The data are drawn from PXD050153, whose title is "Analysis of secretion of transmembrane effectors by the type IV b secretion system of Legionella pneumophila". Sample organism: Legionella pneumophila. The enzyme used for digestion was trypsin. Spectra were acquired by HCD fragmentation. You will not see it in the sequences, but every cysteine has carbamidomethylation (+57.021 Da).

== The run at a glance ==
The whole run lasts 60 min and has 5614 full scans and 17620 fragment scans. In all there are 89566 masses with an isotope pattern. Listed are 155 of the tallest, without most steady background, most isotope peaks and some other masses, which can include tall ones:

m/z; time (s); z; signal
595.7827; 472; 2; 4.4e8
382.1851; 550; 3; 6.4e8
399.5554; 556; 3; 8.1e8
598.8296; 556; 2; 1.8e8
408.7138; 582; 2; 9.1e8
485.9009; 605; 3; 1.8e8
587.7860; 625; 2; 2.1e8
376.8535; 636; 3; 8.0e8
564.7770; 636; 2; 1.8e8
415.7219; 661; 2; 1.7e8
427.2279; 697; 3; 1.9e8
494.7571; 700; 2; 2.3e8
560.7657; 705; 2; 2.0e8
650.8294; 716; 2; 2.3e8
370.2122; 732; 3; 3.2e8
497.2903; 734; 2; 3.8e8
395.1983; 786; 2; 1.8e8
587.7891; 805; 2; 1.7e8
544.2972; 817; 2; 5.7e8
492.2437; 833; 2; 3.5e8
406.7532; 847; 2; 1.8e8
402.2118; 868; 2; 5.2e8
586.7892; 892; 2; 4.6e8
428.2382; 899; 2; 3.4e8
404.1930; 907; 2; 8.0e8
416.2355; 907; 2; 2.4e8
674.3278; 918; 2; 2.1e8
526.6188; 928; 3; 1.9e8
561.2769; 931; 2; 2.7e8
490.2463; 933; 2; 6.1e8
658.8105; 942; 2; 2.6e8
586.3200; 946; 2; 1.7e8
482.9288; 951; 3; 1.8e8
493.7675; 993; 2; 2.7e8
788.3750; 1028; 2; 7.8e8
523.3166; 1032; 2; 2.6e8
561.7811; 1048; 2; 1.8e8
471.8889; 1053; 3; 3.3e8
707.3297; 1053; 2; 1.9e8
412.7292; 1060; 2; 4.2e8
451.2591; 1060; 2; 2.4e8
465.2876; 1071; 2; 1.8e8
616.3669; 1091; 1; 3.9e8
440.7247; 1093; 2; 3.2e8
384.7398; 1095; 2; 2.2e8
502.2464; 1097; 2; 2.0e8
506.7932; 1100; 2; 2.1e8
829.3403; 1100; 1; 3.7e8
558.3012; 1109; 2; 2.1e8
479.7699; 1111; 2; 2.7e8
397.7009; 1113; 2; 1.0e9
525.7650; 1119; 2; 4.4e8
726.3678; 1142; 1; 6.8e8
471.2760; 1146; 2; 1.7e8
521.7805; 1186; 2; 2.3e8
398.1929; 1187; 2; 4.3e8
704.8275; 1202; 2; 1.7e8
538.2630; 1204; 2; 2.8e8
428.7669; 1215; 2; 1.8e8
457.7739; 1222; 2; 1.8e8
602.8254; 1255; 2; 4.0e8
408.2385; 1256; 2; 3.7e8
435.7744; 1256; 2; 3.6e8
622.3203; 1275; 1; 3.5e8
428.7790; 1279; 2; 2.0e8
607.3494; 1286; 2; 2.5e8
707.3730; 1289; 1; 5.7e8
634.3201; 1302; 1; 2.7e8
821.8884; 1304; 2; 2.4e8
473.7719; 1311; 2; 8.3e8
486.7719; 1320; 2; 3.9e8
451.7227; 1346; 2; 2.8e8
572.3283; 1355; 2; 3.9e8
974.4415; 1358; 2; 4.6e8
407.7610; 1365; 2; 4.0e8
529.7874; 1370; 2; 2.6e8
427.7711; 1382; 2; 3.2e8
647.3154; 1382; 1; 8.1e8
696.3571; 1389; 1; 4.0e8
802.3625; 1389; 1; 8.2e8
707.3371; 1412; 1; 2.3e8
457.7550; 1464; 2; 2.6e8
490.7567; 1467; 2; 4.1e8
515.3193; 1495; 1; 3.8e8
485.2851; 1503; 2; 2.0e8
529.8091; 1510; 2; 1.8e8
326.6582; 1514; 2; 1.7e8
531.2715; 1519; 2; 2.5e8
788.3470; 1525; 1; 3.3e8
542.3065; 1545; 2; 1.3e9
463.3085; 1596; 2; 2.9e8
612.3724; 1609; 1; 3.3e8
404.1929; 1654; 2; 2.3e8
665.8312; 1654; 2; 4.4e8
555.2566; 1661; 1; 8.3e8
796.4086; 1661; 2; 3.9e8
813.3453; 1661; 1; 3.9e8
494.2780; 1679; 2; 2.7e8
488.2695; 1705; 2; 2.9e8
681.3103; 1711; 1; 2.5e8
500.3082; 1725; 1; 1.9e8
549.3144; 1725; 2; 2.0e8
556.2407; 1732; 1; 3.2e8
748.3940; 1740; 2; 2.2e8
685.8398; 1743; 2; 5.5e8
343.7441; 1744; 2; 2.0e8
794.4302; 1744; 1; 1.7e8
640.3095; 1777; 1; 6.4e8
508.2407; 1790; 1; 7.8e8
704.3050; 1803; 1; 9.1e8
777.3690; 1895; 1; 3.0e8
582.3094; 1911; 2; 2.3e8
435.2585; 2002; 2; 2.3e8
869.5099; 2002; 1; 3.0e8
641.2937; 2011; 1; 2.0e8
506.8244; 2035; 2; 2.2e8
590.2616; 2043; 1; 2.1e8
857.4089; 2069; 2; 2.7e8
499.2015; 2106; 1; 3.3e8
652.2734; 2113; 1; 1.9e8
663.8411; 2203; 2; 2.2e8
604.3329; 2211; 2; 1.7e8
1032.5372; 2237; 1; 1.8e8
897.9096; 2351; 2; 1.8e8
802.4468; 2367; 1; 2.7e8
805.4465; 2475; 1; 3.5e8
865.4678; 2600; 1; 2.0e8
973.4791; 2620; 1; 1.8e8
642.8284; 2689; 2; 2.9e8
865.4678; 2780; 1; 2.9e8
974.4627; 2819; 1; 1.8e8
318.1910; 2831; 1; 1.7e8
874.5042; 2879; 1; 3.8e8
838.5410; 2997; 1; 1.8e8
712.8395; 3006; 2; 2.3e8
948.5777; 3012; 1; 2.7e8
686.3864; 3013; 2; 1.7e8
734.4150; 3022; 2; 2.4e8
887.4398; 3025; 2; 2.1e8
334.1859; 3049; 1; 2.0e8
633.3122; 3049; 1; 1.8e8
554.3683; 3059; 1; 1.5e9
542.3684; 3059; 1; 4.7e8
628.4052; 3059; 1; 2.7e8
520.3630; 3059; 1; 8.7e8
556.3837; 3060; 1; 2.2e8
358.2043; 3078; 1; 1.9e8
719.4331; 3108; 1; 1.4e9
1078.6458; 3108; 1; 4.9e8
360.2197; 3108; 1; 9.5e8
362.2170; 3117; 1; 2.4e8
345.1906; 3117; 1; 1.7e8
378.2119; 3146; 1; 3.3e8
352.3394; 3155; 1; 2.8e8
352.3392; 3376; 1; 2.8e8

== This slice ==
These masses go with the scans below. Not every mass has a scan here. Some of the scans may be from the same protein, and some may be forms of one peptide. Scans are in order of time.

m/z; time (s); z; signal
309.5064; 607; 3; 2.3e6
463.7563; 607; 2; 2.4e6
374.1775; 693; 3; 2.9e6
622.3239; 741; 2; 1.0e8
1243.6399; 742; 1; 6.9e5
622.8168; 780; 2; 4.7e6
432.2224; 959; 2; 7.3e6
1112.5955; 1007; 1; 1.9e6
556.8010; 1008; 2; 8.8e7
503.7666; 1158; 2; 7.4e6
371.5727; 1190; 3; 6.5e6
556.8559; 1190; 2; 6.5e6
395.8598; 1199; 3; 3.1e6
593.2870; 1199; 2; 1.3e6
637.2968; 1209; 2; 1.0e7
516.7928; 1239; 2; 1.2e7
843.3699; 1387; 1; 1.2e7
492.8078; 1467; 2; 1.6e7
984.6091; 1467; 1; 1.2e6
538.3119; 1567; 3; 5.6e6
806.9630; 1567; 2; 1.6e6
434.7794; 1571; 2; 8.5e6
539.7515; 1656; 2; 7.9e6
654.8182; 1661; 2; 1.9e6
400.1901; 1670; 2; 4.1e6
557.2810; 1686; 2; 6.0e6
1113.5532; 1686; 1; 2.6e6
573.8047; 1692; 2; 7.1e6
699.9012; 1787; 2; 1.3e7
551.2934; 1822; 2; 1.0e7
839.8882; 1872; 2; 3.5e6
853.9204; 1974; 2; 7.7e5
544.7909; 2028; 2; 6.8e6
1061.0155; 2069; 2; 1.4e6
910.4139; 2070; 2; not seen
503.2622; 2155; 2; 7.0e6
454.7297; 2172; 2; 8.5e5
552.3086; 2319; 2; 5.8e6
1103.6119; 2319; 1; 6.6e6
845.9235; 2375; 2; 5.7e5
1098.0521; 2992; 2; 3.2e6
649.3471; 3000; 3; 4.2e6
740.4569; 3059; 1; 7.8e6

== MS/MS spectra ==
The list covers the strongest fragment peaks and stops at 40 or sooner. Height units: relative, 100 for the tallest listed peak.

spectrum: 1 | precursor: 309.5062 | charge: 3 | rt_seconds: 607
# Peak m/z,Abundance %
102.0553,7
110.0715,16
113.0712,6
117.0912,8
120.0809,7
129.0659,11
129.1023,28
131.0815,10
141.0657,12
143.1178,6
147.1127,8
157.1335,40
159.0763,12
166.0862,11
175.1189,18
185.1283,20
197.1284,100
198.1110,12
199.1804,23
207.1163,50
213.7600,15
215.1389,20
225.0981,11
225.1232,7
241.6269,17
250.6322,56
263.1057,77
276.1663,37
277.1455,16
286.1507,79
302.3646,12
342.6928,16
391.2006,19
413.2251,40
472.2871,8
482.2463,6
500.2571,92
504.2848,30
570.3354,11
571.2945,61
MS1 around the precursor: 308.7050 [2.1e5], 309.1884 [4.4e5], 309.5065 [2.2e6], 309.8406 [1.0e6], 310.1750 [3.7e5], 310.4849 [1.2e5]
Match: ELLASHTR
Conf.: very high
From: Uridine kinase (udk, A0AAN5T0L4)
Annotated peaks: a1 (102.0553), H immonium (110.0715), int(AS-CO) (131.0815), int(AS-H2O) (141.0657), int(LA-CO) (157.1335), int(AS) (159.0763), y1 (175.1189), int(LA) (185.1283), y3-H2O^2+ (198.1110), y3^2+ (207.1163), a2 (215.1389), int(SH) (225.0981), b2-H2O (225.1232), y4-H2O^2+ (241.6269), y4^2+ (250.6322), y2 (276.1663), y5-H2O^2+ (277.1455), y5^2+ (286.1507), y6^2+ (342.6928), y3 (413.2251), y4-H2O (482.2463), y4 (500.2571), y5 (571.2945)

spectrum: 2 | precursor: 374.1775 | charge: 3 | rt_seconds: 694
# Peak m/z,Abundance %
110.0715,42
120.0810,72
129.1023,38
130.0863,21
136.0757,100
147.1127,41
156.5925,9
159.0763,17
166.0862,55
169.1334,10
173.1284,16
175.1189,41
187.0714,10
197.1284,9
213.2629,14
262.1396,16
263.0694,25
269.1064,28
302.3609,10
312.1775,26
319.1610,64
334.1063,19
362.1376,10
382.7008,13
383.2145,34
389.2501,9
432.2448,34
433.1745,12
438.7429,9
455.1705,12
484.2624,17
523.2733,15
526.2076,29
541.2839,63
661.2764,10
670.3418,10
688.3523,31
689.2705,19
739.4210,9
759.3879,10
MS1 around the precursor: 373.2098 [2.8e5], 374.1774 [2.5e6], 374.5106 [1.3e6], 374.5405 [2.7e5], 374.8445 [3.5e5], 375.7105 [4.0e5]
Match: MHGEAYIGDK
Conf.: high
From: 3-hydroxyacyl-[acyl-carrier-protein] dehydratase FabZ (fabZ, Q5ZY62)
Annotated peaks: H immonium (110.0715), y1-H2O (129.1023), y1-NH3 (130.0863), Y immonium (136.0757), y1 (147.1127), y2 (262.1396), b2 (269.1064), y3 (319.1610), y4 (432.2448), b4 (455.1705), b5 (526.2076), a6 (661.2764), b6 (689.2705)

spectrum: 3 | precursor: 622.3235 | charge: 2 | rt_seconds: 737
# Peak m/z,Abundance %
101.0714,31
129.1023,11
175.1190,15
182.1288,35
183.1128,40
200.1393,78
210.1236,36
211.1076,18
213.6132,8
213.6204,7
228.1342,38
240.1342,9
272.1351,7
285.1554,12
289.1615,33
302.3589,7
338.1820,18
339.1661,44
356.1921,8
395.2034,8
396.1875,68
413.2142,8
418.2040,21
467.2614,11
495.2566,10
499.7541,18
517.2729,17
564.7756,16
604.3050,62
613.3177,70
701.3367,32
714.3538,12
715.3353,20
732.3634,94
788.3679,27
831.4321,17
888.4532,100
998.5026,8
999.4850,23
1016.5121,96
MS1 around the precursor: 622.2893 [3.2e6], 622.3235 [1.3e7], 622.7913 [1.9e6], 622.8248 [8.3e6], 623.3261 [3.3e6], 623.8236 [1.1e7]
Match: QVQGVQSVENR
Conf.: very high
From: BON domain-containing protein (I8Y58_002270, A0A128Y4Q3)
Annotated peaks: a1 (101.0714), y1 (175.1190), a2 (200.1393), b2-H2O (210.1236), b2-NH3 (211.1076), b2 (228.1342), y2-NH3 (272.1351), int(VQG) (285.1554), y2 (289.1615), b3-H2O (338.1820), b3-NH3 (339.1661), b3 (356.1921), b4-H2O (395.2034), b4-NH3 (396.1875), b4 (413.2142), y3 (418.2040), b5-NH3 (495.2566), y9-H2O^2+ (499.7541), y4 (517.2729), y5 (604.3050), precursor-H2O^2+ (613.3177), y6-H2O (714.3538), y6-NH3 (715.3353), y6 (732.3634), y7 (831.4321), y8 (888.4532), y9-H2O (998.5026), y9-NH3 (999.4850), y9 (1016.5121)

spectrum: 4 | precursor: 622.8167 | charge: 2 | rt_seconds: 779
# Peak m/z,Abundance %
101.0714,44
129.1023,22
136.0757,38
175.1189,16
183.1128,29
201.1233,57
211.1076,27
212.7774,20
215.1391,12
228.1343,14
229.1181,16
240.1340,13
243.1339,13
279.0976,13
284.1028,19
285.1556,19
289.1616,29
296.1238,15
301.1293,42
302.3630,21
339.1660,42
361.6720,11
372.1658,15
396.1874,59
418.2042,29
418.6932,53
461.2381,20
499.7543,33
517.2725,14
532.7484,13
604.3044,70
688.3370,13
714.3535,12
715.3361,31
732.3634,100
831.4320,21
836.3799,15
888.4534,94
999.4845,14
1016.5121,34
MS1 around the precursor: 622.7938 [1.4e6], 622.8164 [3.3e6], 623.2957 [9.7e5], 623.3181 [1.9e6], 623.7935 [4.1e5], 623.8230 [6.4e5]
Relative to scan 3, this peptide measures about 0.99 Da heavier. Shared peaks include that scan's y2, y3, y4, y5, y6, y7, y8 and y9. Moved by the same mass: scan 3's b2 to 229.1181.
Match: Q[Deamidated]VQGVQSVENR
Conf.: very high
From: BON domain-containing protein (I8Y58_002270, A0A128Y4Q3)
Annotated peaks: Q immonium (101.0714), y1 (175.1189), a2 (201.1233), b2-H2O (211.1076), int(VQ) (228.1343), b2 (229.1181), int(VQG) (285.1556), y2 (289.1616), b3-H2O (339.1660), b4-H2O (396.1874), y3 (418.2042), y9-H2O^2+ (499.7543), y4 (517.2725), y5 (604.3044), y6-H2O (714.3535), y6-NH3 (715.3361), y6 (732.3634), y7 (831.4320), y8 (888.4534), y9-NH3 (999.4845), y9 (1016.5121)

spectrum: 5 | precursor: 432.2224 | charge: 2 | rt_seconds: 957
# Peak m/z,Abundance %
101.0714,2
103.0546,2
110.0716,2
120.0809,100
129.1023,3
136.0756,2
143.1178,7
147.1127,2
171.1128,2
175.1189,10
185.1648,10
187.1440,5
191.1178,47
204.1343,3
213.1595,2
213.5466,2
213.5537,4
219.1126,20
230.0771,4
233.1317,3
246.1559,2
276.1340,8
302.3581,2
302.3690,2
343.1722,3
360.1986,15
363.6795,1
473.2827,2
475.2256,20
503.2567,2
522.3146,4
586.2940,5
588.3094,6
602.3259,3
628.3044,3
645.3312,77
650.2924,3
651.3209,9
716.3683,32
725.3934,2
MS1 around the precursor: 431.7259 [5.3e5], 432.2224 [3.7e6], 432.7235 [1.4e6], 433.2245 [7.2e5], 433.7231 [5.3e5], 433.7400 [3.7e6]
Match: FAGIDNAR
Conf.: very high
From: 3-hydroxyacyl-[acyl-carrier-protein] dehydratase FabZ (fabZ, Q5ZY62)
Annotated peaks: F immonium (120.0809), int(GI-CO) (143.1178), int(GI) (171.1128), y1 (175.1189), a2 (191.1178), b2 (219.1126), int(DN) (230.0771), y2 (246.1559), b3 (276.1340), y3-NH3 (343.1722), y3 (360.1986), y4 (475.2256), y5 (588.3094), y6-NH3 (628.3044), y6 (645.3312), y7 (716.3683)

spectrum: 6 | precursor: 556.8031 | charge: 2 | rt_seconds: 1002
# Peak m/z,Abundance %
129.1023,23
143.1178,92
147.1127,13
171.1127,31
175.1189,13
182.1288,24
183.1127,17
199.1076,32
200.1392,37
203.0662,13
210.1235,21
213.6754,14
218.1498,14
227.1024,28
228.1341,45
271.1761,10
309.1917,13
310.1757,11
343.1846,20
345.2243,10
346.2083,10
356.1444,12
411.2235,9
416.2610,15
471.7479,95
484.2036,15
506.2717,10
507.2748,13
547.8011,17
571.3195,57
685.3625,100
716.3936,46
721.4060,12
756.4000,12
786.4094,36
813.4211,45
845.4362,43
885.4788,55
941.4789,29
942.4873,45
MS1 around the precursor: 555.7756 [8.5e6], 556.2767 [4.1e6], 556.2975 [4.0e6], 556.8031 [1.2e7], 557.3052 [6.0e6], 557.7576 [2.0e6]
Match: QVVTPGDQLR
Conf.: high
From: 3-hydroxyacyl-[acyl-carrier-protein] dehydratase FabZ (fabZ, Q5ZY62)
Annotated peaks: y1 (175.1189), a2 (200.1392), b2-H2O (210.1235), b2 (228.1341), y2-NH3 (271.1761), b3-H2O (309.1917), b3-NH3 (310.1757), y6^2+ (343.1846), b4-NH3 (411.2235), y3 (416.2610), precursor-H2O^2+ (547.8011), y6 (685.3625), y7 (786.4094), y8 (885.4788)

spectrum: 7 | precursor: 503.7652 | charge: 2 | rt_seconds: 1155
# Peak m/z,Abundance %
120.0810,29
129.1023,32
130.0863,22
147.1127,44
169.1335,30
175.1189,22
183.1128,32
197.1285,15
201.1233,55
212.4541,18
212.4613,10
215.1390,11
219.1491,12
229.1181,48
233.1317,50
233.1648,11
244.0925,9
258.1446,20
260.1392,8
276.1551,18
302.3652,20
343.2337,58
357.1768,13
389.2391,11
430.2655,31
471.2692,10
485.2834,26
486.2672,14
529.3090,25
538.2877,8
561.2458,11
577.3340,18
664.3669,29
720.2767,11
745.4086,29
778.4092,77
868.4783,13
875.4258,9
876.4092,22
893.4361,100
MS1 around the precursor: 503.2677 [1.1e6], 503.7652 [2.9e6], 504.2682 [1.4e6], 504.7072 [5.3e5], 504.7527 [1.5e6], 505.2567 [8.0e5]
Match: IDNSFSPVK
Conf.: very high
From: DNA-directed RNA polymerase subunit alpha (rpoA, Q5ZYL8)
Annotated peaks: F immonium (120.0810), y1-H2O (129.1023), y1-NH3 (130.0863), y1 (147.1127), int(PV-CO) (169.1335), int(PV) (197.1285), a2 (201.1233), b2 (229.1181), y3 (343.2337), y4 (430.2655), y5 (577.3340), y6 (664.3669), y7 (778.4092), y8-H2O (875.4258), y8-NH3 (876.4092), y8 (893.4361)

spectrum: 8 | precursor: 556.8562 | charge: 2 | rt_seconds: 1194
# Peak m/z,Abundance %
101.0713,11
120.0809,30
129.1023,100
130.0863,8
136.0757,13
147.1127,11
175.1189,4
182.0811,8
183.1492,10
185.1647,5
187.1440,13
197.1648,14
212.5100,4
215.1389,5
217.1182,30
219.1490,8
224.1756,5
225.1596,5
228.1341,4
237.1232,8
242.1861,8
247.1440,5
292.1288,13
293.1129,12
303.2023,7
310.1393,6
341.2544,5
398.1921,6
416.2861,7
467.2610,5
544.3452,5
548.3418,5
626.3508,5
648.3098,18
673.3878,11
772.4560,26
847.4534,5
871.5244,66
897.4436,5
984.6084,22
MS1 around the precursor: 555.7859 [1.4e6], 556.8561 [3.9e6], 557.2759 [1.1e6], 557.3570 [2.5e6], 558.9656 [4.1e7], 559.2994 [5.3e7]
Match: KIVVEQLGVK
Conf.: very high
From: Acyl carrier protein (acpP, A0A0C9PEF6)
Annotated peaks: Q immonium (101.0713), y1-H2O (129.1023), y1-NH3 (130.0863), y1 (147.1127), b2-H2O (224.1756), b2-NH3 (225.1596), b2 (242.1861), y3 (303.2023), b3 (341.2544), y4 (416.2861), y5 (544.3452), precursor-NH3^2+ (548.3418), y6 (673.3878), y7 (772.4560), y8 (871.5244), y9 (984.6084)

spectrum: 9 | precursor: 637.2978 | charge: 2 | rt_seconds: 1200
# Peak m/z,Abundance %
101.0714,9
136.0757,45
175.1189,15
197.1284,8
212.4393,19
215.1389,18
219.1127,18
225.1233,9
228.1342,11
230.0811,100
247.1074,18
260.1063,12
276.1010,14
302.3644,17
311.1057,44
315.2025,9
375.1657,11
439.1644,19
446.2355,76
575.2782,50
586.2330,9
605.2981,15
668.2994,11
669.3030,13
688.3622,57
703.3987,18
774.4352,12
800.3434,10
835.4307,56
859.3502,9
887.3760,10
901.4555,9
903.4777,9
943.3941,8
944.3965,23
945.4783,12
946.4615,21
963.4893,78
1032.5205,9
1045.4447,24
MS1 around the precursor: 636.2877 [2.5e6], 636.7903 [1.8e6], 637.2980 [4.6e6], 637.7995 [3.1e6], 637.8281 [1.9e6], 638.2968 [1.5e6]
Match: YM[Oxidation]QFIEPSSR
Conf.: very high
From: Uridine kinase (udk, A0AAN5T0L4)
Annotated peaks: Q immonium (101.0714), Y immonium (136.0757), y1 (175.1189), b2-CH4SO (247.1074), int(M[Oxidation]Q) (276.1010), b2 (311.1057), b3-CH4SO (375.1657), b3 (439.1644), y4 (446.2355), y5 (575.2782), b4 (586.2330), precursor-CH4SO^2+ (605.2981), y6 (688.3622), y7 (835.4307), y8-H2O (945.4783), y8-NH3 (946.4615), y8 (963.4893)

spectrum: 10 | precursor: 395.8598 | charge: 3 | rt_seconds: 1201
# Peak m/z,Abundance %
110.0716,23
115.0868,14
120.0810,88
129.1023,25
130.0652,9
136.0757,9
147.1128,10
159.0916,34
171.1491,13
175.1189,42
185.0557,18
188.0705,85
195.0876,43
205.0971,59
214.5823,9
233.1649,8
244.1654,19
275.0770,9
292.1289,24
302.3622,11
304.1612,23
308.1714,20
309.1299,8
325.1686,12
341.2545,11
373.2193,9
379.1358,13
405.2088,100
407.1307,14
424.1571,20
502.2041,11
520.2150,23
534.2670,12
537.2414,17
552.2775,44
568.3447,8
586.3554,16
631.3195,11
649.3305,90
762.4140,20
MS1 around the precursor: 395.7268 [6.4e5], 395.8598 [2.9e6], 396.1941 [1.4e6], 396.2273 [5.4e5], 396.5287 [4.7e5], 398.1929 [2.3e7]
Match: DNGHLPFTER
Conf.: very high
From: Uridine kinase (udk, A0AAN5T0L4)
Annotated peaks: H immonium (110.0716), F immonium (120.0810), y1 (175.1189), int(GH) (195.0876), y2 (304.1612), int(GHL) (308.1714), int(NGH) (309.1299), y5^2+ (325.1686), y3 (405.2088), b4-NH3 (407.1307), b4 (424.1571), b5-NH3 (520.2150), y4-H2O (534.2670), b5 (537.2414), y4 (552.2775), y5-H2O (631.3195), y5 (649.3305), y6 (762.4140)

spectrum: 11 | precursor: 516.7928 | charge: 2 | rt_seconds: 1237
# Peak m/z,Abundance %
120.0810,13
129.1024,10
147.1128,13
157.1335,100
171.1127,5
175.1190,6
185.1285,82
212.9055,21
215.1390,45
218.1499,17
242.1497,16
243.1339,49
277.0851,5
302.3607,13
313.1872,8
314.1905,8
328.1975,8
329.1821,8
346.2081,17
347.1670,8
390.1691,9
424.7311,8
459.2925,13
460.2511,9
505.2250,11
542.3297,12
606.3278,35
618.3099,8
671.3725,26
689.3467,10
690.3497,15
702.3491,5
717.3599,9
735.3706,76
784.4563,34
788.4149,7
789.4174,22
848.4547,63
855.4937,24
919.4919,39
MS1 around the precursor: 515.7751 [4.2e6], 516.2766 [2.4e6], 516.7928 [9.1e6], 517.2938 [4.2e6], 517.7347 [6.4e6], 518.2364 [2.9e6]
Match: IAIEM[Oxidation]IQAK
Conf.: very high
From: Uridine kinase (udk, A0AAN5T0L4)
Annotated peaks: y1-H2O (129.1024), y1 (147.1128), a2 (157.1335), b2 (185.1285), int(IE-CO) (215.1390), y2 (218.1499), int(IQ) (242.1497), int(IE) (243.1339), int(EM[Oxidation]) (277.0851), int(IQA) (313.1872), y3-H2O (328.1975), y3-NH3 (329.1821), y3 (346.2081), int(IEM[Oxidation]) (390.1691), y7^2+ (424.7311), y4 (459.2925), y8^2+ (460.2511), y5-CH4SO (542.3297), y5 (606.3278), y6-CH4SO (671.3725), y6-H2O (717.3599), y6 (735.3706), y7-CH4SO (784.4563), y7 (848.4547), y8-CH4SO (855.4937), y8 (919.4919)

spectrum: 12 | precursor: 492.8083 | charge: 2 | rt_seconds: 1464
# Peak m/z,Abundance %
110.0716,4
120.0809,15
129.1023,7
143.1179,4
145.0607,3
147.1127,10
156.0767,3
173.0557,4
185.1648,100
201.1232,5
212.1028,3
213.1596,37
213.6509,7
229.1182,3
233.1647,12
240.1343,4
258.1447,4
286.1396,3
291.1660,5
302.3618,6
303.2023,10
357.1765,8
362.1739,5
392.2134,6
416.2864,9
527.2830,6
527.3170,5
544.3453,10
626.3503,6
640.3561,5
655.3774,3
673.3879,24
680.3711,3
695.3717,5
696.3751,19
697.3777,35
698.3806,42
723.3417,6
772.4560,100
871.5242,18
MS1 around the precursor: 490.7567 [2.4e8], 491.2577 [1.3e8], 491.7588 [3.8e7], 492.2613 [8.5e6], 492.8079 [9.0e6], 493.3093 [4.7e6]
Relative to scan 8, the neutral mass is about 128.10 Da lighter. Shared peaks include that scan's y1, y3, y4, y5, y6, y7 and y8. Shifted by that mass: that scan's b3 to 213.1596 (b2 here).
Match: IVVEQLGVK
Conf.: very high
From: Acyl carrier protein (acpP, A0A0C9PEF6)
Annotated peaks: y1-H2O (129.1023), y1 (147.1127), a2 (185.1648), int(VE-CO) (201.1232), b2 (213.1596), int(VE) (229.1182), y3 (303.2023), int(VEQ) (357.1765), y4 (416.2864), y5-NH3 (527.3170), y5 (544.3453), y6-H2O (655.3774), y6 (673.3879), y7 (772.4560), y8 (871.5242)

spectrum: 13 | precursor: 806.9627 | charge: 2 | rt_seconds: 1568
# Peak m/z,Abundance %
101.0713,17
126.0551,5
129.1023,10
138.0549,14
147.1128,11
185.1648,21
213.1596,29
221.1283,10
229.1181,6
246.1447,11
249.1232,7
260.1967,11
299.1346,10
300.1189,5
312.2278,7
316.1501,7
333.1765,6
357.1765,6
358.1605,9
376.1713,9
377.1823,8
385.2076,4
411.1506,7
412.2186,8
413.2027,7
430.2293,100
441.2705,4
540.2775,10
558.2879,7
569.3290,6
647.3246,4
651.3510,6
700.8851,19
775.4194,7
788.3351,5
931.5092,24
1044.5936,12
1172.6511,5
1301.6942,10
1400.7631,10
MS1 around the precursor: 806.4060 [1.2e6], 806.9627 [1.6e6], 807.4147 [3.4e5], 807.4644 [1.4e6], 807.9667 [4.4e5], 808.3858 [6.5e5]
Against scan 12, this peptide measures about 628.31 Da heavier. Recurring here: scan 12's b2 and y1. Shifted by that mass: that scan's y3 to 931.5092 (y8 here), y4 to 1044.5936 (y9 here), y5 to 1172.6511 (y10 here), y6 to 1301.6942 (y11 here), y7 to 1400.7631 (y12 here).
Match: IVVEQLGVKEEELK
Conf.: very high
From: Acyl carrier protein (acpP, A0A0C9PEF6)
Annotated peaks: Q immonium (101.0713), y1-H2O (129.1023), y1 (147.1128), a2 (185.1648), b2 (213.1596), y2 (260.1967), b3 (312.2278), int(VEQ) (357.1765), b4 (441.2705), b5 (569.3290), y5 (647.3246), y11^2+ (651.3510), y12^2+ (700.8851), y6 (775.4194), y8 (931.5092), y9 (1044.5936), y10 (1172.6511), y11 (1301.6942), y12 (1400.7631)

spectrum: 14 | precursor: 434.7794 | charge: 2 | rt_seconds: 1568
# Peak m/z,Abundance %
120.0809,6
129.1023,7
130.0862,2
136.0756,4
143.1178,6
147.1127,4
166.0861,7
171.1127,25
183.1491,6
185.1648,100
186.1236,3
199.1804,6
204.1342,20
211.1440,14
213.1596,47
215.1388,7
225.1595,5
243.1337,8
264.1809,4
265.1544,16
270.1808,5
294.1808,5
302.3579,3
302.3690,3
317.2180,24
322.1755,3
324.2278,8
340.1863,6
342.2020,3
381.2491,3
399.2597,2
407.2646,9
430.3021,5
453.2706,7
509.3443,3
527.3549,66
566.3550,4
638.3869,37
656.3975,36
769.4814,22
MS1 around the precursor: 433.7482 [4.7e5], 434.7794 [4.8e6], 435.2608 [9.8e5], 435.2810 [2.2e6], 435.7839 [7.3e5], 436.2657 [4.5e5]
Match: VLEPLIGK
Conf.: very high
From: Cytochrome c1 (C3928_14380, A0A2S6EVF1)
Annotated peaks: y1-H2O (129.1023), y1-NH3 (130.0862), int(IG-CO) (143.1178), y1 (147.1127), int(IG) (171.1127), int(PL-CO) (183.1491), a2 (185.1648), y2-H2O (186.1236), y2 (204.1342), int(PL) (211.1440), b2 (213.1596), int(LE-CO) (215.1388), int(LE) (243.1337), y5^2+ (264.1809), y3 (317.2180), int(LEP-H2O) (322.1755), int(PLI) (324.2278), int(LEP) (340.1863), b3 (342.2020), int(PLIG) (381.2491), y4 (430.3021), int(LEPL) (453.2706), y5 (527.3549), y6-H2O (638.3869), y6 (656.3975), y7 (769.4814)

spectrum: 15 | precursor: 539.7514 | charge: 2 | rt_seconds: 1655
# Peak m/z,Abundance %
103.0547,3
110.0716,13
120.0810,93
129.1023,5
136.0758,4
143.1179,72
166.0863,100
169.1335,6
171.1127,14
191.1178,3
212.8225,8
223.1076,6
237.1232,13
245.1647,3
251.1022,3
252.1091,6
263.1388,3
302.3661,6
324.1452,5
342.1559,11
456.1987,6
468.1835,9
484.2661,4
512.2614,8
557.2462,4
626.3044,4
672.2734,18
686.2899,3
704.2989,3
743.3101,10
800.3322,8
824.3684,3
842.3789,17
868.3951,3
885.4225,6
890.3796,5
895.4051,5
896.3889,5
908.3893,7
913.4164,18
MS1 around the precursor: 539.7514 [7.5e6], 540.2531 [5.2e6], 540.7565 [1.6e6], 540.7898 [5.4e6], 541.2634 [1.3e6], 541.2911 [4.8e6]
Match: GIGFHNTDAF
Conf.: very high
From: DNA-directed RNA polymerase subunit alpha (rpoA, Q5ZYL8)
Annotated peaks: H immonium (110.0716), F immonium (120.0810), a2 (143.1179), y1 (166.0863), b2 (171.1127), y2 (237.1232), int(HN) (252.1091), int(GFH) (342.1559), int(GFHN) (456.1987), int(HNTD) (468.1835), a5 (484.2661), b5 (512.2614), b6 (626.3044), y6-H2O (686.2899), y6 (704.2989), b8-H2O (824.3684), b8 (842.3789), a9 (885.4225), y8-H2O (890.3796), b9-H2O (895.4051), b9-NH3 (896.3889), y8 (908.3893), b9 (913.4164)

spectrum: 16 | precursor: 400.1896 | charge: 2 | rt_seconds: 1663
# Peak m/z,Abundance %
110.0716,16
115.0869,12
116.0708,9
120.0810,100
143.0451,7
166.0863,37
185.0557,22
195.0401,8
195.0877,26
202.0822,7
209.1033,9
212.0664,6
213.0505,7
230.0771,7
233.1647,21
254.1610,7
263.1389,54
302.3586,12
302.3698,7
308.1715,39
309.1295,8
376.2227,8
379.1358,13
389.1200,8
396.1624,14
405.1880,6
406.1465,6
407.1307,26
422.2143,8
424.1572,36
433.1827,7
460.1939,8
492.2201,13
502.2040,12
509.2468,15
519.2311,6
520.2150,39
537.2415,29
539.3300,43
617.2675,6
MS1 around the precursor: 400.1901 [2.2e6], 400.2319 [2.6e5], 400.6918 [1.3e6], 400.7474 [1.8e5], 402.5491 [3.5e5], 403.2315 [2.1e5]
Relative to scan 10, this peptide measures about 386.19 Da lighter. Recurring here: scan 10's b4 and b5. Shifted by that mass: scan 10's y4 to 166.0863 (y1 here), y5 to 263.1389 (y2 here), y6 to 376.2227 (y3 here).
Match: DNGHLPF
Conf.: high
From: Uridine kinase (udk, A0AAN5T0L4)
Annotated peaks: H immonium (110.0716), F immonium (120.0810), y1 (166.0863), int(GH) (195.0877), a2 (202.0822), b2-H2O (212.0664), b2-NH3 (213.0505), b2 (230.0771), y2 (263.1389), int(GHL) (308.1715), int(NGH) (309.1295), y3 (376.2227), a4 (396.1624), b4-H2O (406.1465), b4-NH3 (407.1307), int(NGHL) (422.2143), b4 (424.1572), a5 (509.2468), b5-H2O (519.2311), b5-NH3 (520.2150), b5 (537.2415), b6-NH3 (617.2675)

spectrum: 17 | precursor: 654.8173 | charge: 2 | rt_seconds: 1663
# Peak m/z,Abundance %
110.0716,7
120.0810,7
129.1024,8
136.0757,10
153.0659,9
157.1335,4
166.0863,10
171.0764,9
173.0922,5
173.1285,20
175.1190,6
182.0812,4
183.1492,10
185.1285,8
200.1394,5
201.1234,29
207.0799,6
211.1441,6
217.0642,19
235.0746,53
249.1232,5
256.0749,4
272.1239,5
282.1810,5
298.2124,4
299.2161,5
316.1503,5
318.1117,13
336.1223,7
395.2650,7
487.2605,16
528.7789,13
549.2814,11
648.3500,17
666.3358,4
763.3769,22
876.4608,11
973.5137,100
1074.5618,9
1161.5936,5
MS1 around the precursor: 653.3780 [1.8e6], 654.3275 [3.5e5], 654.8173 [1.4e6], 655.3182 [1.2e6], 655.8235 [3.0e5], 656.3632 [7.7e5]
Match: M[Oxidation]STPLDVCLTR
Conf.: very high
From: Uridine kinase (udk, A0AAN5T0L4)
Annotated peaks: b2-CH4SO (171.0764), y1 (175.1190), int(PL-CO) (183.1492), a2 (207.0799), int(PL) (211.1441), b2-H2O (217.0642), b2 (235.0746), b3-CH4SO (272.1239), b3-H2O (318.1117), b3 (336.1223), y8^2+ (487.2605), y9-H2O^2+ (528.7789), y4 (549.2814), y5 (648.3500), y6 (763.3769), y7 (876.4608), y8 (973.5137), y9 (1074.5618), y10 (1161.5936)

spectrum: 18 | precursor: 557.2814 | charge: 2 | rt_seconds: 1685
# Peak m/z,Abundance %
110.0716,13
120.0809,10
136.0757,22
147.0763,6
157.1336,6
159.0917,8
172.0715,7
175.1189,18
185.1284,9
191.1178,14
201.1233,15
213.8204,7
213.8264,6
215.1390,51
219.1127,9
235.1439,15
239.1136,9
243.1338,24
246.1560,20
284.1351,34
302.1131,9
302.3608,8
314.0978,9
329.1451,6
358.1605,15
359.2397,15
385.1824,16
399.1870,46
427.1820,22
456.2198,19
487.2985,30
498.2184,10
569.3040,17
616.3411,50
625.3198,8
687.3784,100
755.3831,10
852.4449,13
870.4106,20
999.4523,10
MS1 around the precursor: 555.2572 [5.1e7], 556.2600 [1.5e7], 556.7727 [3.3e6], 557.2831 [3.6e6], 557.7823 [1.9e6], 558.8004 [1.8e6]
Match: [Gln->pyro-Glu]-QSDIAEQIAR
Conf.: very high
From: BON domain-containing protein (I8Y58_002270, A0A128Y4Q3)
Annotated peaks: y1 (175.1189), y2 (246.1560), b3 (314.0978), int(AEQ) (329.1451), y3 (359.2397), a4 (399.1870), b4 (427.1820), y4 (487.2985), b5 (498.2184), y5 (616.3411), y6 (687.3784)

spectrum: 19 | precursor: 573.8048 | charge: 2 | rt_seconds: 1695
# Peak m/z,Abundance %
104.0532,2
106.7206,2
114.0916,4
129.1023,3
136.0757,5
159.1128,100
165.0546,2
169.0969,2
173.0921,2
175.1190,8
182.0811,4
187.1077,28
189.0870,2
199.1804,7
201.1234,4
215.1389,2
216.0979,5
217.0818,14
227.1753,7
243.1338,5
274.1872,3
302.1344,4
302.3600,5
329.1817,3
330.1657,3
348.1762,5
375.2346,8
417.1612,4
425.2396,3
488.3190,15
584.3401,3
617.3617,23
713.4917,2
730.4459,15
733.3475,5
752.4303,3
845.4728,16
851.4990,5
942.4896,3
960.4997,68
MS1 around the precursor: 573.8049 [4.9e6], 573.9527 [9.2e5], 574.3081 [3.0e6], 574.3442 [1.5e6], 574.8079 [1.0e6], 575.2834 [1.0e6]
Match: SVDDLELTVR
Conf.: very high
From: DNA-directed RNA polymerase subunit alpha (rpoA, Q5ZYL8)
Annotated peaks: a2 (159.1128), b2-H2O (169.0969), y1 (175.1190), b2 (187.1077), int(TV) (201.1234), int(LT) (215.1389), int(LE) (243.1338), y2 (274.1872), b3 (302.1344), y3 (375.2346), b4 (417.1612), y4 (488.3190), y5 (617.3617), y6 (730.4459), y7 (845.4728), y8-H2O (942.4896), y8 (960.4997)

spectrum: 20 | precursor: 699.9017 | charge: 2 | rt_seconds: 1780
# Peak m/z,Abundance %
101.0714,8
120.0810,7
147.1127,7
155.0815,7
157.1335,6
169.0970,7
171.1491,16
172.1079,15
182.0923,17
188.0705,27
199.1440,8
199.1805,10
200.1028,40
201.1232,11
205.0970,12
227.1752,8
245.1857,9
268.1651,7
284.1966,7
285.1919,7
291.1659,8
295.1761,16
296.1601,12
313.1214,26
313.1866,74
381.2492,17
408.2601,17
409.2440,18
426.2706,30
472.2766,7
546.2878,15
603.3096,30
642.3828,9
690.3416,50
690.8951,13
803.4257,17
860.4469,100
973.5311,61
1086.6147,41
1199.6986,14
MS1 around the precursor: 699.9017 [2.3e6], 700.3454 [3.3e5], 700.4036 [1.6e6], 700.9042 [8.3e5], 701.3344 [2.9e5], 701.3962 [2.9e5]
Match: QAIIIGISGPSASGK
Conf.: very high
From: Uridine kinase (udk, A0AAN5T0L4)
Annotated peaks: a1 (101.0714), y1 (147.1127), int(GP) (155.0815), a2 (172.1079), b2-H2O (182.0923), int(II-CO) (199.1805), b2 (200.1028), int(IS) (201.1232), int(II) (227.1752), int(IIG) (284.1966), a3 (285.1919), y3 (291.1659), b3-H2O (295.1761), b3-NH3 (296.1601), b3 (313.1866), b4-H2O (408.2601), b4-NH3 (409.2440), b4 (426.2706), y6 (546.2878), y7 (603.3096), y8 (690.3416), precursor-H2O^2+ (690.8951), y9 (803.4257), y10 (860.4469), y11 (973.5311), y12 (1086.6147), y13 (1199.6986)

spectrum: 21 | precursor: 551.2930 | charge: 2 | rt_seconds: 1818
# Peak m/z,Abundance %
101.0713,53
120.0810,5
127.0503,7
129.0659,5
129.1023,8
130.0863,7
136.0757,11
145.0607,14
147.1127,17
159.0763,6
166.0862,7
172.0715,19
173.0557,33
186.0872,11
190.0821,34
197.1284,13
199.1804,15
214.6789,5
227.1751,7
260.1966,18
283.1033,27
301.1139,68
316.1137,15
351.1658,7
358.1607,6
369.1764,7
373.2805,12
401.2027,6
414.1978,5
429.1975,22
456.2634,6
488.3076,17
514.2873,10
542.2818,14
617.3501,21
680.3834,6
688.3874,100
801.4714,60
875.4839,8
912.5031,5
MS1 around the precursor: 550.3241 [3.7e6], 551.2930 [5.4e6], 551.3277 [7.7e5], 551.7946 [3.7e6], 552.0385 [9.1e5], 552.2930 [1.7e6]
Match: DGQIAEDLLK
Conf.: very high
From: Cytochrome c1 (C3928_14380, A0A2S6EVF1)
Annotated peaks: Q immonium (101.0713), y1-H2O (129.1023), y1-NH3 (130.0863), a2 (145.0607), y1 (147.1127), b2 (173.0557), int(GQ) (186.0872), int(LL-CO) (199.1804), int(LL) (227.1751), y2 (260.1966), b3-H2O (283.1033), b3 (301.1139), int(AED) (316.1137), int(EDL) (358.1607), y3 (373.2805), b4 (414.1978), int(IAED) (429.1975), y8-H2O^2+ (456.2634), y4 (488.3076), precursor-H2O^2+ (542.2818), y5 (617.3501), y6 (688.3874), y7 (801.4714), y8-NH3 (912.5031)

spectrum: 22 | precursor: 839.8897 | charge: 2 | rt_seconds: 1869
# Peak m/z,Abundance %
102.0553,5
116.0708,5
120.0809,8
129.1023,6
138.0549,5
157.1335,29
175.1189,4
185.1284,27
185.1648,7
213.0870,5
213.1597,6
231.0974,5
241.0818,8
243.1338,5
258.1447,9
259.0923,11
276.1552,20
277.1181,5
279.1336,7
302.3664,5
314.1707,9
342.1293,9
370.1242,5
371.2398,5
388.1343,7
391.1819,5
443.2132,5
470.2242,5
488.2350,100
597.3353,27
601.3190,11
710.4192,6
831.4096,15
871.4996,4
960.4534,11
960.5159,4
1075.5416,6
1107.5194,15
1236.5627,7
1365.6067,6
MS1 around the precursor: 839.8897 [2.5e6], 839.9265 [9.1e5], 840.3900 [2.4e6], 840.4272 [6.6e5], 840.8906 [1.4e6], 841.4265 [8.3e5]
Match: ALEEEFETEIPDEK
Conf.: very high
From: Acyl carrier protein (acpP, A0A0C9PEF6)
Annotated peaks: E immonium (102.0553), F immonium (120.0809), y1-H2O (129.1023), a2 (157.1335), b2 (185.1284), int(PD) (213.0870), int(ET) (231.0974), int(EE-H2O) (241.0818), int(LE) (243.1338), y2-H2O (258.1447), int(EE) (259.0923), y2 (276.1552), int(EF) (277.1181), b3 (314.1707), int(PDE) (342.1293), int(EEE-H2O) (370.1242), int(EEE) (388.1343), y3 (391.1819), b4 (443.2132), y4-H2O (470.2242), y4 (488.2350), y5 (601.3190), y7 (831.4096), y8 (960.4534), y9 (1107.5194), y10 (1236.5627), y11 (1365.6067)

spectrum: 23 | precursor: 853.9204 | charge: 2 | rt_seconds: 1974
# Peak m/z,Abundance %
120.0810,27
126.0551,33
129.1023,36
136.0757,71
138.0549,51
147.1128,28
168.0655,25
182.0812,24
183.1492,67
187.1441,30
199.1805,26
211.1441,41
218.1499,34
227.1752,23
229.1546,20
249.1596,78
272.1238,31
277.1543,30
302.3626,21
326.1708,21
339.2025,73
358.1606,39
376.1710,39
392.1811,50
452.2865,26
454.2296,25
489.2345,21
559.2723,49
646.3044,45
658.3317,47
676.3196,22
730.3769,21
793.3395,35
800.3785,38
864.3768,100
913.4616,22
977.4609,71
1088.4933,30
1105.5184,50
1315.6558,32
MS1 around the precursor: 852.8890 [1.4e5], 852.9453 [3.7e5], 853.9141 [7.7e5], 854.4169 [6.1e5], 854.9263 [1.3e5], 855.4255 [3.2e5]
Match: IYDPIQIAM[Oxidation]SPEDAK
Conf.: very high
From: Cytochrome c1 (C3928_14380, A0A2S6EVF1)
Annotated peaks: y1-H2O (129.1023), Y immonium (136.0757), y1 (147.1128), int(PI-CO) (183.1492), int(PI) (211.1441), y2 (218.1499), a2 (249.1596), b2 (277.1543), int(DPI) (326.1708), int(PIQ) (339.2025), b3 (392.1811), int(PIQI) (452.2865), int(DPIQ) (454.2296), b4 (489.2345), y5 (559.2723), y6 (646.3044), y12^2+ (658.3317), b6 (730.3769), y7 (793.3395), y8-CH4SO (800.3785), y8 (864.3768), y9-CH4SO (913.4616), y9 (977.4609), y10-NH3 (1088.4933), y10 (1105.5184), y12 (1315.6558)

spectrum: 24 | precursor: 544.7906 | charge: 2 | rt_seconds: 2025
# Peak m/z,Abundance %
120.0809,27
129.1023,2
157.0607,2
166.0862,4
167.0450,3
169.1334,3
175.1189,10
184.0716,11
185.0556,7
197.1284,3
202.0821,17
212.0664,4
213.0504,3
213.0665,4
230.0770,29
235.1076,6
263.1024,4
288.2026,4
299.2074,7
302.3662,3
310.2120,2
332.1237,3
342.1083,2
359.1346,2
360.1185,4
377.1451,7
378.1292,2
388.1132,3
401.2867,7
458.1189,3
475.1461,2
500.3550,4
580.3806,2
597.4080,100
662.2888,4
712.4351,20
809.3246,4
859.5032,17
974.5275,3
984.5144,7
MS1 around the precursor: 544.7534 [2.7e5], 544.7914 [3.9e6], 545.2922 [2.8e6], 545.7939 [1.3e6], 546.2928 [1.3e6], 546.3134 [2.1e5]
Match: NDFDPVLLR
Conf.: very high
From: DNA-directed RNA polymerase subunit alpha (rpoA, Q5ZYL8)
Annotated peaks: F immonium (120.0809), int(PV-CO) (169.1334), y1 (175.1189), int(PV) (197.1284), a2 (202.0821), b2-H2O (212.0664), b2-NH3 (213.0504), b2 (230.0770), int(DF-CO) (235.1076), int(DF) (263.1024), y2 (288.2026), y5^2+ (299.2074), int(PVL) (310.2120), b3-H2O (359.1346), b3-NH3 (360.1185), b3 (377.1451), int(DFD) (378.1292), y3 (401.2867), b4-NH3 (475.1461), y4 (500.3550), y5-NH3 (580.3806), y5 (597.4080), y6 (712.4351), y7 (859.5032), y8 (974.5275)

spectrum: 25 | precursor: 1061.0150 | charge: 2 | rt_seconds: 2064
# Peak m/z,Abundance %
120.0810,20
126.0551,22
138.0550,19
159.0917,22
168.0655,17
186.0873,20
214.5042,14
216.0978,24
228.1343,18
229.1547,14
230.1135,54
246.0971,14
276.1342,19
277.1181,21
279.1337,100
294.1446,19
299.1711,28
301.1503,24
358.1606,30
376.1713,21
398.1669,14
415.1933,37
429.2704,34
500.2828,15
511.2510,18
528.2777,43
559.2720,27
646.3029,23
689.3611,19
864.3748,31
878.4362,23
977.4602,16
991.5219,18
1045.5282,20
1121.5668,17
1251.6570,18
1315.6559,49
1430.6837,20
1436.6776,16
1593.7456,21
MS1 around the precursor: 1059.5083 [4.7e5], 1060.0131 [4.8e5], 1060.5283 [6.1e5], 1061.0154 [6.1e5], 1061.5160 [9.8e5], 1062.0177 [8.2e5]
Compared with scan 23, this peptide measures about 414.19 Da heavier. Shared peaks include scan 23's y5, y6, y8, y9 and y12.
Match: TQANIYDPIQIAM[Oxidation]SPEDAK
Conf.: very high
From: Cytochrome c1 (C3928_14380, A0A2S6EVF1)
Annotated peaks: b2 (230.1135), int(ANI) (299.1711), b3 (301.1503), b4-NH3 (398.1669), b4 (415.1933), a5 (500.2828), b5-NH3 (511.2510), b5 (528.2777), y5 (559.2720), y6 (646.3029), y8 (864.3748), y9 (977.4602), y12-CH4SO (1251.6570), y12 (1315.6559), y13 (1430.6837), y14 (1593.7456)

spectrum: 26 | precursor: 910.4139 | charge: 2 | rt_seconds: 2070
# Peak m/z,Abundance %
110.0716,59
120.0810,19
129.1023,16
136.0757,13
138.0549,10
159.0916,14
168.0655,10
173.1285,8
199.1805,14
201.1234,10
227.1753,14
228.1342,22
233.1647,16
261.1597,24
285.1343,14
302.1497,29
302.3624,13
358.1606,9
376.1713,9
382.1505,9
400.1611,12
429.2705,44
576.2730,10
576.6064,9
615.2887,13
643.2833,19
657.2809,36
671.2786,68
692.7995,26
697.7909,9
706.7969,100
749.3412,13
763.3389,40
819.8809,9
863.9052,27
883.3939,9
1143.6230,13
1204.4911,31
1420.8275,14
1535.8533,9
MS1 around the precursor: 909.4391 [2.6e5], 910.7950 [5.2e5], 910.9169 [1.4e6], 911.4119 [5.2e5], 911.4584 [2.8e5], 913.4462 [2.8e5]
Match: INYDHPDSFDHALLY
Conf.: high
From: Uridine kinase (udk, A0AAN5T0L4)
Annotated peaks: H immonium (110.0716), F immonium (120.0810), Y immonium (136.0757), int(LL-CO) (199.1805), int(LL) (227.1753), b2 (228.1342), int(FDH) (400.1611), a5 (615.2887), b5 (643.2833), b11^2+ (671.2786), b12-H2O^2+ (697.7909), b12^2+ (706.7969), b13^2+ (763.3389), b14^2+ (819.8809), b10 (1204.4911)

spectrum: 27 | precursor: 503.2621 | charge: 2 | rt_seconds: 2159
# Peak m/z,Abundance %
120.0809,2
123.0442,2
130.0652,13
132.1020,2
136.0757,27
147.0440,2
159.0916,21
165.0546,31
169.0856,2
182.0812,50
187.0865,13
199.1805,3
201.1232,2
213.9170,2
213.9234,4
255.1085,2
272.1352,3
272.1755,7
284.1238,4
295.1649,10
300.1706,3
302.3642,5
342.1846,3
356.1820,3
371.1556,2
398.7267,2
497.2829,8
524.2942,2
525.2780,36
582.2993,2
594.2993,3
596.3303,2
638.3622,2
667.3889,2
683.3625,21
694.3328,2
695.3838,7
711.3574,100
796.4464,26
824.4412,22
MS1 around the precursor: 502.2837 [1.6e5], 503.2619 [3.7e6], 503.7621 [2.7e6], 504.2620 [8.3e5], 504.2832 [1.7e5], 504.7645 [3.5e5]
Match: DRGPVWIY
Conf.: high
From: Cytochrome c1 (C3928_14380, A0A2S6EVF1)
Annotated peaks: Y immonium (136.0757), W immonium (159.0916), y1 (182.0812), b2-NH3 (255.1085), b2 (272.1352), int(WI-CO) (272.1755), y2 (295.1649), int(WI) (300.1706), b6^2+ (356.1820), a5 (497.2829), b5 (525.2780), a6 (683.3625), b6-NH3 (694.3328), b6 (711.3574), a7 (796.4464), b7 (824.4412)

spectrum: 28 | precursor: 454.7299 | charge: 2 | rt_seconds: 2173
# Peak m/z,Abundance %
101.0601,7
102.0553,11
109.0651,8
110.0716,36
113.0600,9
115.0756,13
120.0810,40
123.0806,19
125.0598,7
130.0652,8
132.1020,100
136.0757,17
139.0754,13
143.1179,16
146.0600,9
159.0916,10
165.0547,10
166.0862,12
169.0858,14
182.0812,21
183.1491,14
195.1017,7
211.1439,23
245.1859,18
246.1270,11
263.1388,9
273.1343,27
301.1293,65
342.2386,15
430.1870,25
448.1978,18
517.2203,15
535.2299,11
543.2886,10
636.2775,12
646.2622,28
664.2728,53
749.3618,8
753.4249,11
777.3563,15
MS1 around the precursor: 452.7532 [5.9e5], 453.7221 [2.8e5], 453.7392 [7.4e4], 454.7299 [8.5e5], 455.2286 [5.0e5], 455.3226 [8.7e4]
Match: none found

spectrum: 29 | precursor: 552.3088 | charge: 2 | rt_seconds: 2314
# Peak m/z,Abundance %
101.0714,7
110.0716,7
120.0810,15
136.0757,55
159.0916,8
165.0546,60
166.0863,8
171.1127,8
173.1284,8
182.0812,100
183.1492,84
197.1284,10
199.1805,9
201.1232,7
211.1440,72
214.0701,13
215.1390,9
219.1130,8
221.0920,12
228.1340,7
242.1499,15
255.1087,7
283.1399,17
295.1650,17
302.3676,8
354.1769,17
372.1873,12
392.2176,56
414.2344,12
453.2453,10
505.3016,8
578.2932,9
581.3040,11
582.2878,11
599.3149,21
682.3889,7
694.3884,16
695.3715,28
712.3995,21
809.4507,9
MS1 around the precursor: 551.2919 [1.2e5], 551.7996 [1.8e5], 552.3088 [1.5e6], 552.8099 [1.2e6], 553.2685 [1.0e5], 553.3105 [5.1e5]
Match: VGNTVQIPIY
Conf.: very high
From: Uridine kinase (udk, A0AAN5T0L4)
Annotated peaks: Q immonium (101.0714), Y immonium (136.0757), int(TV-CO) (173.1284), y1 (182.0812), int(IP-CO) (183.1492), int(TV) (201.1232), int(IP) (211.1440), int(VQ) (228.1340), int(QI) (242.1499), y2 (295.1650), b4-H2O (354.1769), b4 (372.1873), y3 (392.2176), b5-H2O (453.2453), y4 (505.3016), b6-H2O (581.3040), b6-NH3 (582.2878), b6 (599.3149), b7-H2O (694.3884), b7-NH3 (695.3715), b7 (712.3995), b8 (809.4507)

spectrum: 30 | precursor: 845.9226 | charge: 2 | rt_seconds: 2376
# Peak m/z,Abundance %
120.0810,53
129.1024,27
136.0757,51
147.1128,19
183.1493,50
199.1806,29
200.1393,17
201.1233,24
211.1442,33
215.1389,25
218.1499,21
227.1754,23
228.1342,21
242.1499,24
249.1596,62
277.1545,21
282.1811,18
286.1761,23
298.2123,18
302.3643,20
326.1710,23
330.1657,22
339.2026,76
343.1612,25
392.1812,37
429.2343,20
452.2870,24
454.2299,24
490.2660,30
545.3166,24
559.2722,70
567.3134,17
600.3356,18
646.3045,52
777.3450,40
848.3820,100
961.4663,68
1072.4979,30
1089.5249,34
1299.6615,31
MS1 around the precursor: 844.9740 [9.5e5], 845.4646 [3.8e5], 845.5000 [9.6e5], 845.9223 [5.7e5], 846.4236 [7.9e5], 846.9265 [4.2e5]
Relative to scan 23, this peptide measures about 16.00 Da lighter. Recurring here: scan 23's b2, b3, y1, y2, y5 and y6. Shifted by that mass: scan 23's y7 to 777.3450, y8 to 848.3820, y9 to 961.4663, y10 to 1089.5249, y12 to 1299.6615.
Match: IYDPIQIAMSPEDAK
Conf.: very high
From: Cytochrome c1 (C3928_14380, A0A2S6EVF1)
Annotated peaks: y1-H2O (129.1024), Y immonium (136.0757), y1 (147.1128), int(PI-CO) (183.1493), y2-H2O (200.1393), y2-NH3 (201.1233), int(PI) (211.1442), y2 (218.1499), int(IQ) (242.1499), a2 (249.1596), b2 (277.1545), int(DPI) (326.1710), int(PIQ) (339.2026), b3 (392.1812), int(PIQI) (452.2870), int(DPIQ) (454.2299), y5 (559.2722), y6 (646.3045), y7 (777.3450), y8 (848.3820), y9 (961.4663), y10-NH3 (1072.4979), y10 (1089.5249), y12 (1299.6615)

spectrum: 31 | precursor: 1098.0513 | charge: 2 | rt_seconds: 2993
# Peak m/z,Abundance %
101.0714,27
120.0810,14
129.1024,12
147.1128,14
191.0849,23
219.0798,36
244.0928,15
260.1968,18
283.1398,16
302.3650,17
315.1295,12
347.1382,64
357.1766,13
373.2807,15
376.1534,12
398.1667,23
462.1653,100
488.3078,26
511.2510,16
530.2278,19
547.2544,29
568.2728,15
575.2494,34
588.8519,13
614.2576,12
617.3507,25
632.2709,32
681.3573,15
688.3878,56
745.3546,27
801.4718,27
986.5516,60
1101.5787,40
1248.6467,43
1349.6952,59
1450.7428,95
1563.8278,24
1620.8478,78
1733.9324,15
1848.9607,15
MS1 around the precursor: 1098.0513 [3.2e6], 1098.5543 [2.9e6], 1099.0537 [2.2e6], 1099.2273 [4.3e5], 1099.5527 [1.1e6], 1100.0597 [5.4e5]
Relative to scan 21, the neutral mass is about 1093.52 Da heavier. Shared peaks include that scan's y1, y2, y3, y4, y5, y6 and y7.
Match: M[Oxidation]AQDLGLTTFDGQIAEDLLK
Conf.: very high
From: Cytochrome c1 (C3928_14380, A0A2S6EVF1)
Annotated peaks: Q immonium (101.0714), F immonium (120.0810), y1-H2O (129.1024), y1 (147.1128), a2 (191.0849), b2 (219.0798), int(QD) (244.0928), y2 (260.1968), b3-CH4SO (283.1398), int(AQD) (315.1295), b3 (347.1382), int(QDL) (357.1766), y3 (373.2807), b4-CH4SO (398.1667), b4 (462.1653), y4 (488.3078), b5-CH4SO (511.2510), a5 (547.2544), b6-CH4SO (568.2728), b5 (575.2494), b6-H2O (614.2576), y5 (617.3507), b6 (632.2709), b7-CH4SO (681.3573), y6 (688.3878), b7 (745.3546), y7 (801.4718), y9 (986.5516), y10 (1101.5787), y11 (1248.6467), y12 (1349.6952), y13 (1450.7428), y14 (1563.8278), y15 (1620.8478), y16 (1733.9324), y17 (1848.9607)

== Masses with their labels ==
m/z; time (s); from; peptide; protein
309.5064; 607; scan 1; ELLASHTR; udk
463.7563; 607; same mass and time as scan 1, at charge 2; ELLASHTR; udk
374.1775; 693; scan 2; MHGEAYIGDK; fabZ
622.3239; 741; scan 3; QVQGVQSVENR; BON domain-containing protein (A0A128Y4Q3)
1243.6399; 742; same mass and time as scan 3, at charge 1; QVQGVQSVENR; BON domain-containing protein (A0A128Y4Q3)
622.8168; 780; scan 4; Q[Deamidated]VQGVQSVENR; BON domain-containing protein (A0A128Y4Q3)
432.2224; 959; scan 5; FAGIDNAR; fabZ
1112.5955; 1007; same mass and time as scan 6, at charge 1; QVVTPGDQLR; fabZ
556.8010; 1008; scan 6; QVVTPGDQLR; fabZ
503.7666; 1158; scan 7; IDNSFSPVK; rpoA
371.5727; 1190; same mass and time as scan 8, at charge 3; KIVVEQLGVK; acpP
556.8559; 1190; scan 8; KIVVEQLGVK; acpP
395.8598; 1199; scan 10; DNGHLPFTER; udk
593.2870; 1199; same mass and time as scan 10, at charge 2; DNGHLPFTER; udk
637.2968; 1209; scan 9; YM[Oxidation]QFIEPSSR; udk
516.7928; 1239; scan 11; IAIEM[Oxidation]IQAK; udk
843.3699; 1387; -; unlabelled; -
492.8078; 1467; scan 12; IVVEQLGVK; acpP
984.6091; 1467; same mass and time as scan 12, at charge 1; IVVEQLGVK; acpP
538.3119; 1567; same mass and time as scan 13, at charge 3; IVVEQLGVKEEELK; acpP
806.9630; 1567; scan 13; IVVEQLGVKEEELK; acpP
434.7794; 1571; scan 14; VLEPLIGK; Cytochrome c1 (A0A2S6EVF1)
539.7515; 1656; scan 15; GIGFHNTDAF; rpoA
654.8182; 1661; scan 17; M[Oxidation]STPLDVCLTR; udk
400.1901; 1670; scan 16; DNGHLPF; udk
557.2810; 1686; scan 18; [Gln->pyro-Glu]-QSDIAEQIAR; BON domain-containing protein (A0A128Y4Q3)
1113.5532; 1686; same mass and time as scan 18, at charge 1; [Gln->pyro-Glu]-QSDIAEQIAR; BON domain-containing protein (A0A128Y4Q3)
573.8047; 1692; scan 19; SVDDLELTVR; rpoA
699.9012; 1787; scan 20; QAIIIGISGPSASGK; udk
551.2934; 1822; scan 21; DGQIAEDLLK; Cytochrome c1 (A0A2S6EVF1)
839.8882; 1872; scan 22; ALEEEFETEIPDEK; acpP
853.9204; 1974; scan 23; IYDPIQIAM[Oxidation]SPEDAK; Cytochrome c1 (A0A2S6EVF1)
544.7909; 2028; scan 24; NDFDPVLLR; rpoA
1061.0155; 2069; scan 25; TQANIYDPIQIAM[Oxidation]SPEDAK; Cytochrome c1 (A0A2S6EVF1)
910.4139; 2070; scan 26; INYDHPDSFDHALLY; udk
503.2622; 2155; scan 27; DRGPVWIY; Cytochrome c1 (A0A2S6EVF1)
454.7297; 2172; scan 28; unlabelled; -
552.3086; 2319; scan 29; VGNTVQIPIY; udk
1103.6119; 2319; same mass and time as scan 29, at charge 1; VGNTVQIPIY; udk
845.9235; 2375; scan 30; IYDPIQIAMSPEDAK; Cytochrome c1 (A0A2S6EVF1)
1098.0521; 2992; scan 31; M[Oxidation]AQDLGLTTFDGQIAEDLLK; Cytochrome c1 (A0A2S6EVF1)
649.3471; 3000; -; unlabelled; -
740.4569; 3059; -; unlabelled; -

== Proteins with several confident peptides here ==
- Scans 1, 9, 10, 11, 16, 17, 20, 26 and 29: 9 peptides of Uridine kinase (udk, A0AAN5T0L4). These scans cover residues 32-46, 73-82, 85-99, 107-116, 159-169, 197-206, 220-228 and 231-238 of its 240 residues.
- Scans 2, 5 and 6: 3 peptides of 3-hydroxyacyl-[acyl-carrier-protein] dehydratase FabZ (fabZ, Q5ZY62). These scans cover residues 91-98, 101-110 and 125-134 of its 150 residues.
- Scans 3, 4 and 18: 2 peptides of BON domain-containing protein (I8Y58_002270, A0A128Y4Q3). These scans cover residues 78-98 of its 103 residues.
- Scans 7, 15, 19 and 24: 4 peptides of DNA-directed RNA polymerase subunit alpha (rpoA, Q5ZYL8). These scans cover residues 148-157, 175-183 and 249-267 of its 330 residues.
- Scans 8, 12, 13 and 22: 4 peptides of Acyl carrier protein (acpP, A0A0C9PEF6). These scans cover residues 10-24 and 46-59 of its 82 residues.
- Scans 14, 21, 23, 25, 27, 30 and 31: 6 peptides of Cytochrome c1 (C3928_14380, A0A2S6EVF1). These scans cover residues 67-86, 92-110, 126-133 and 162-169 of its 248 residues.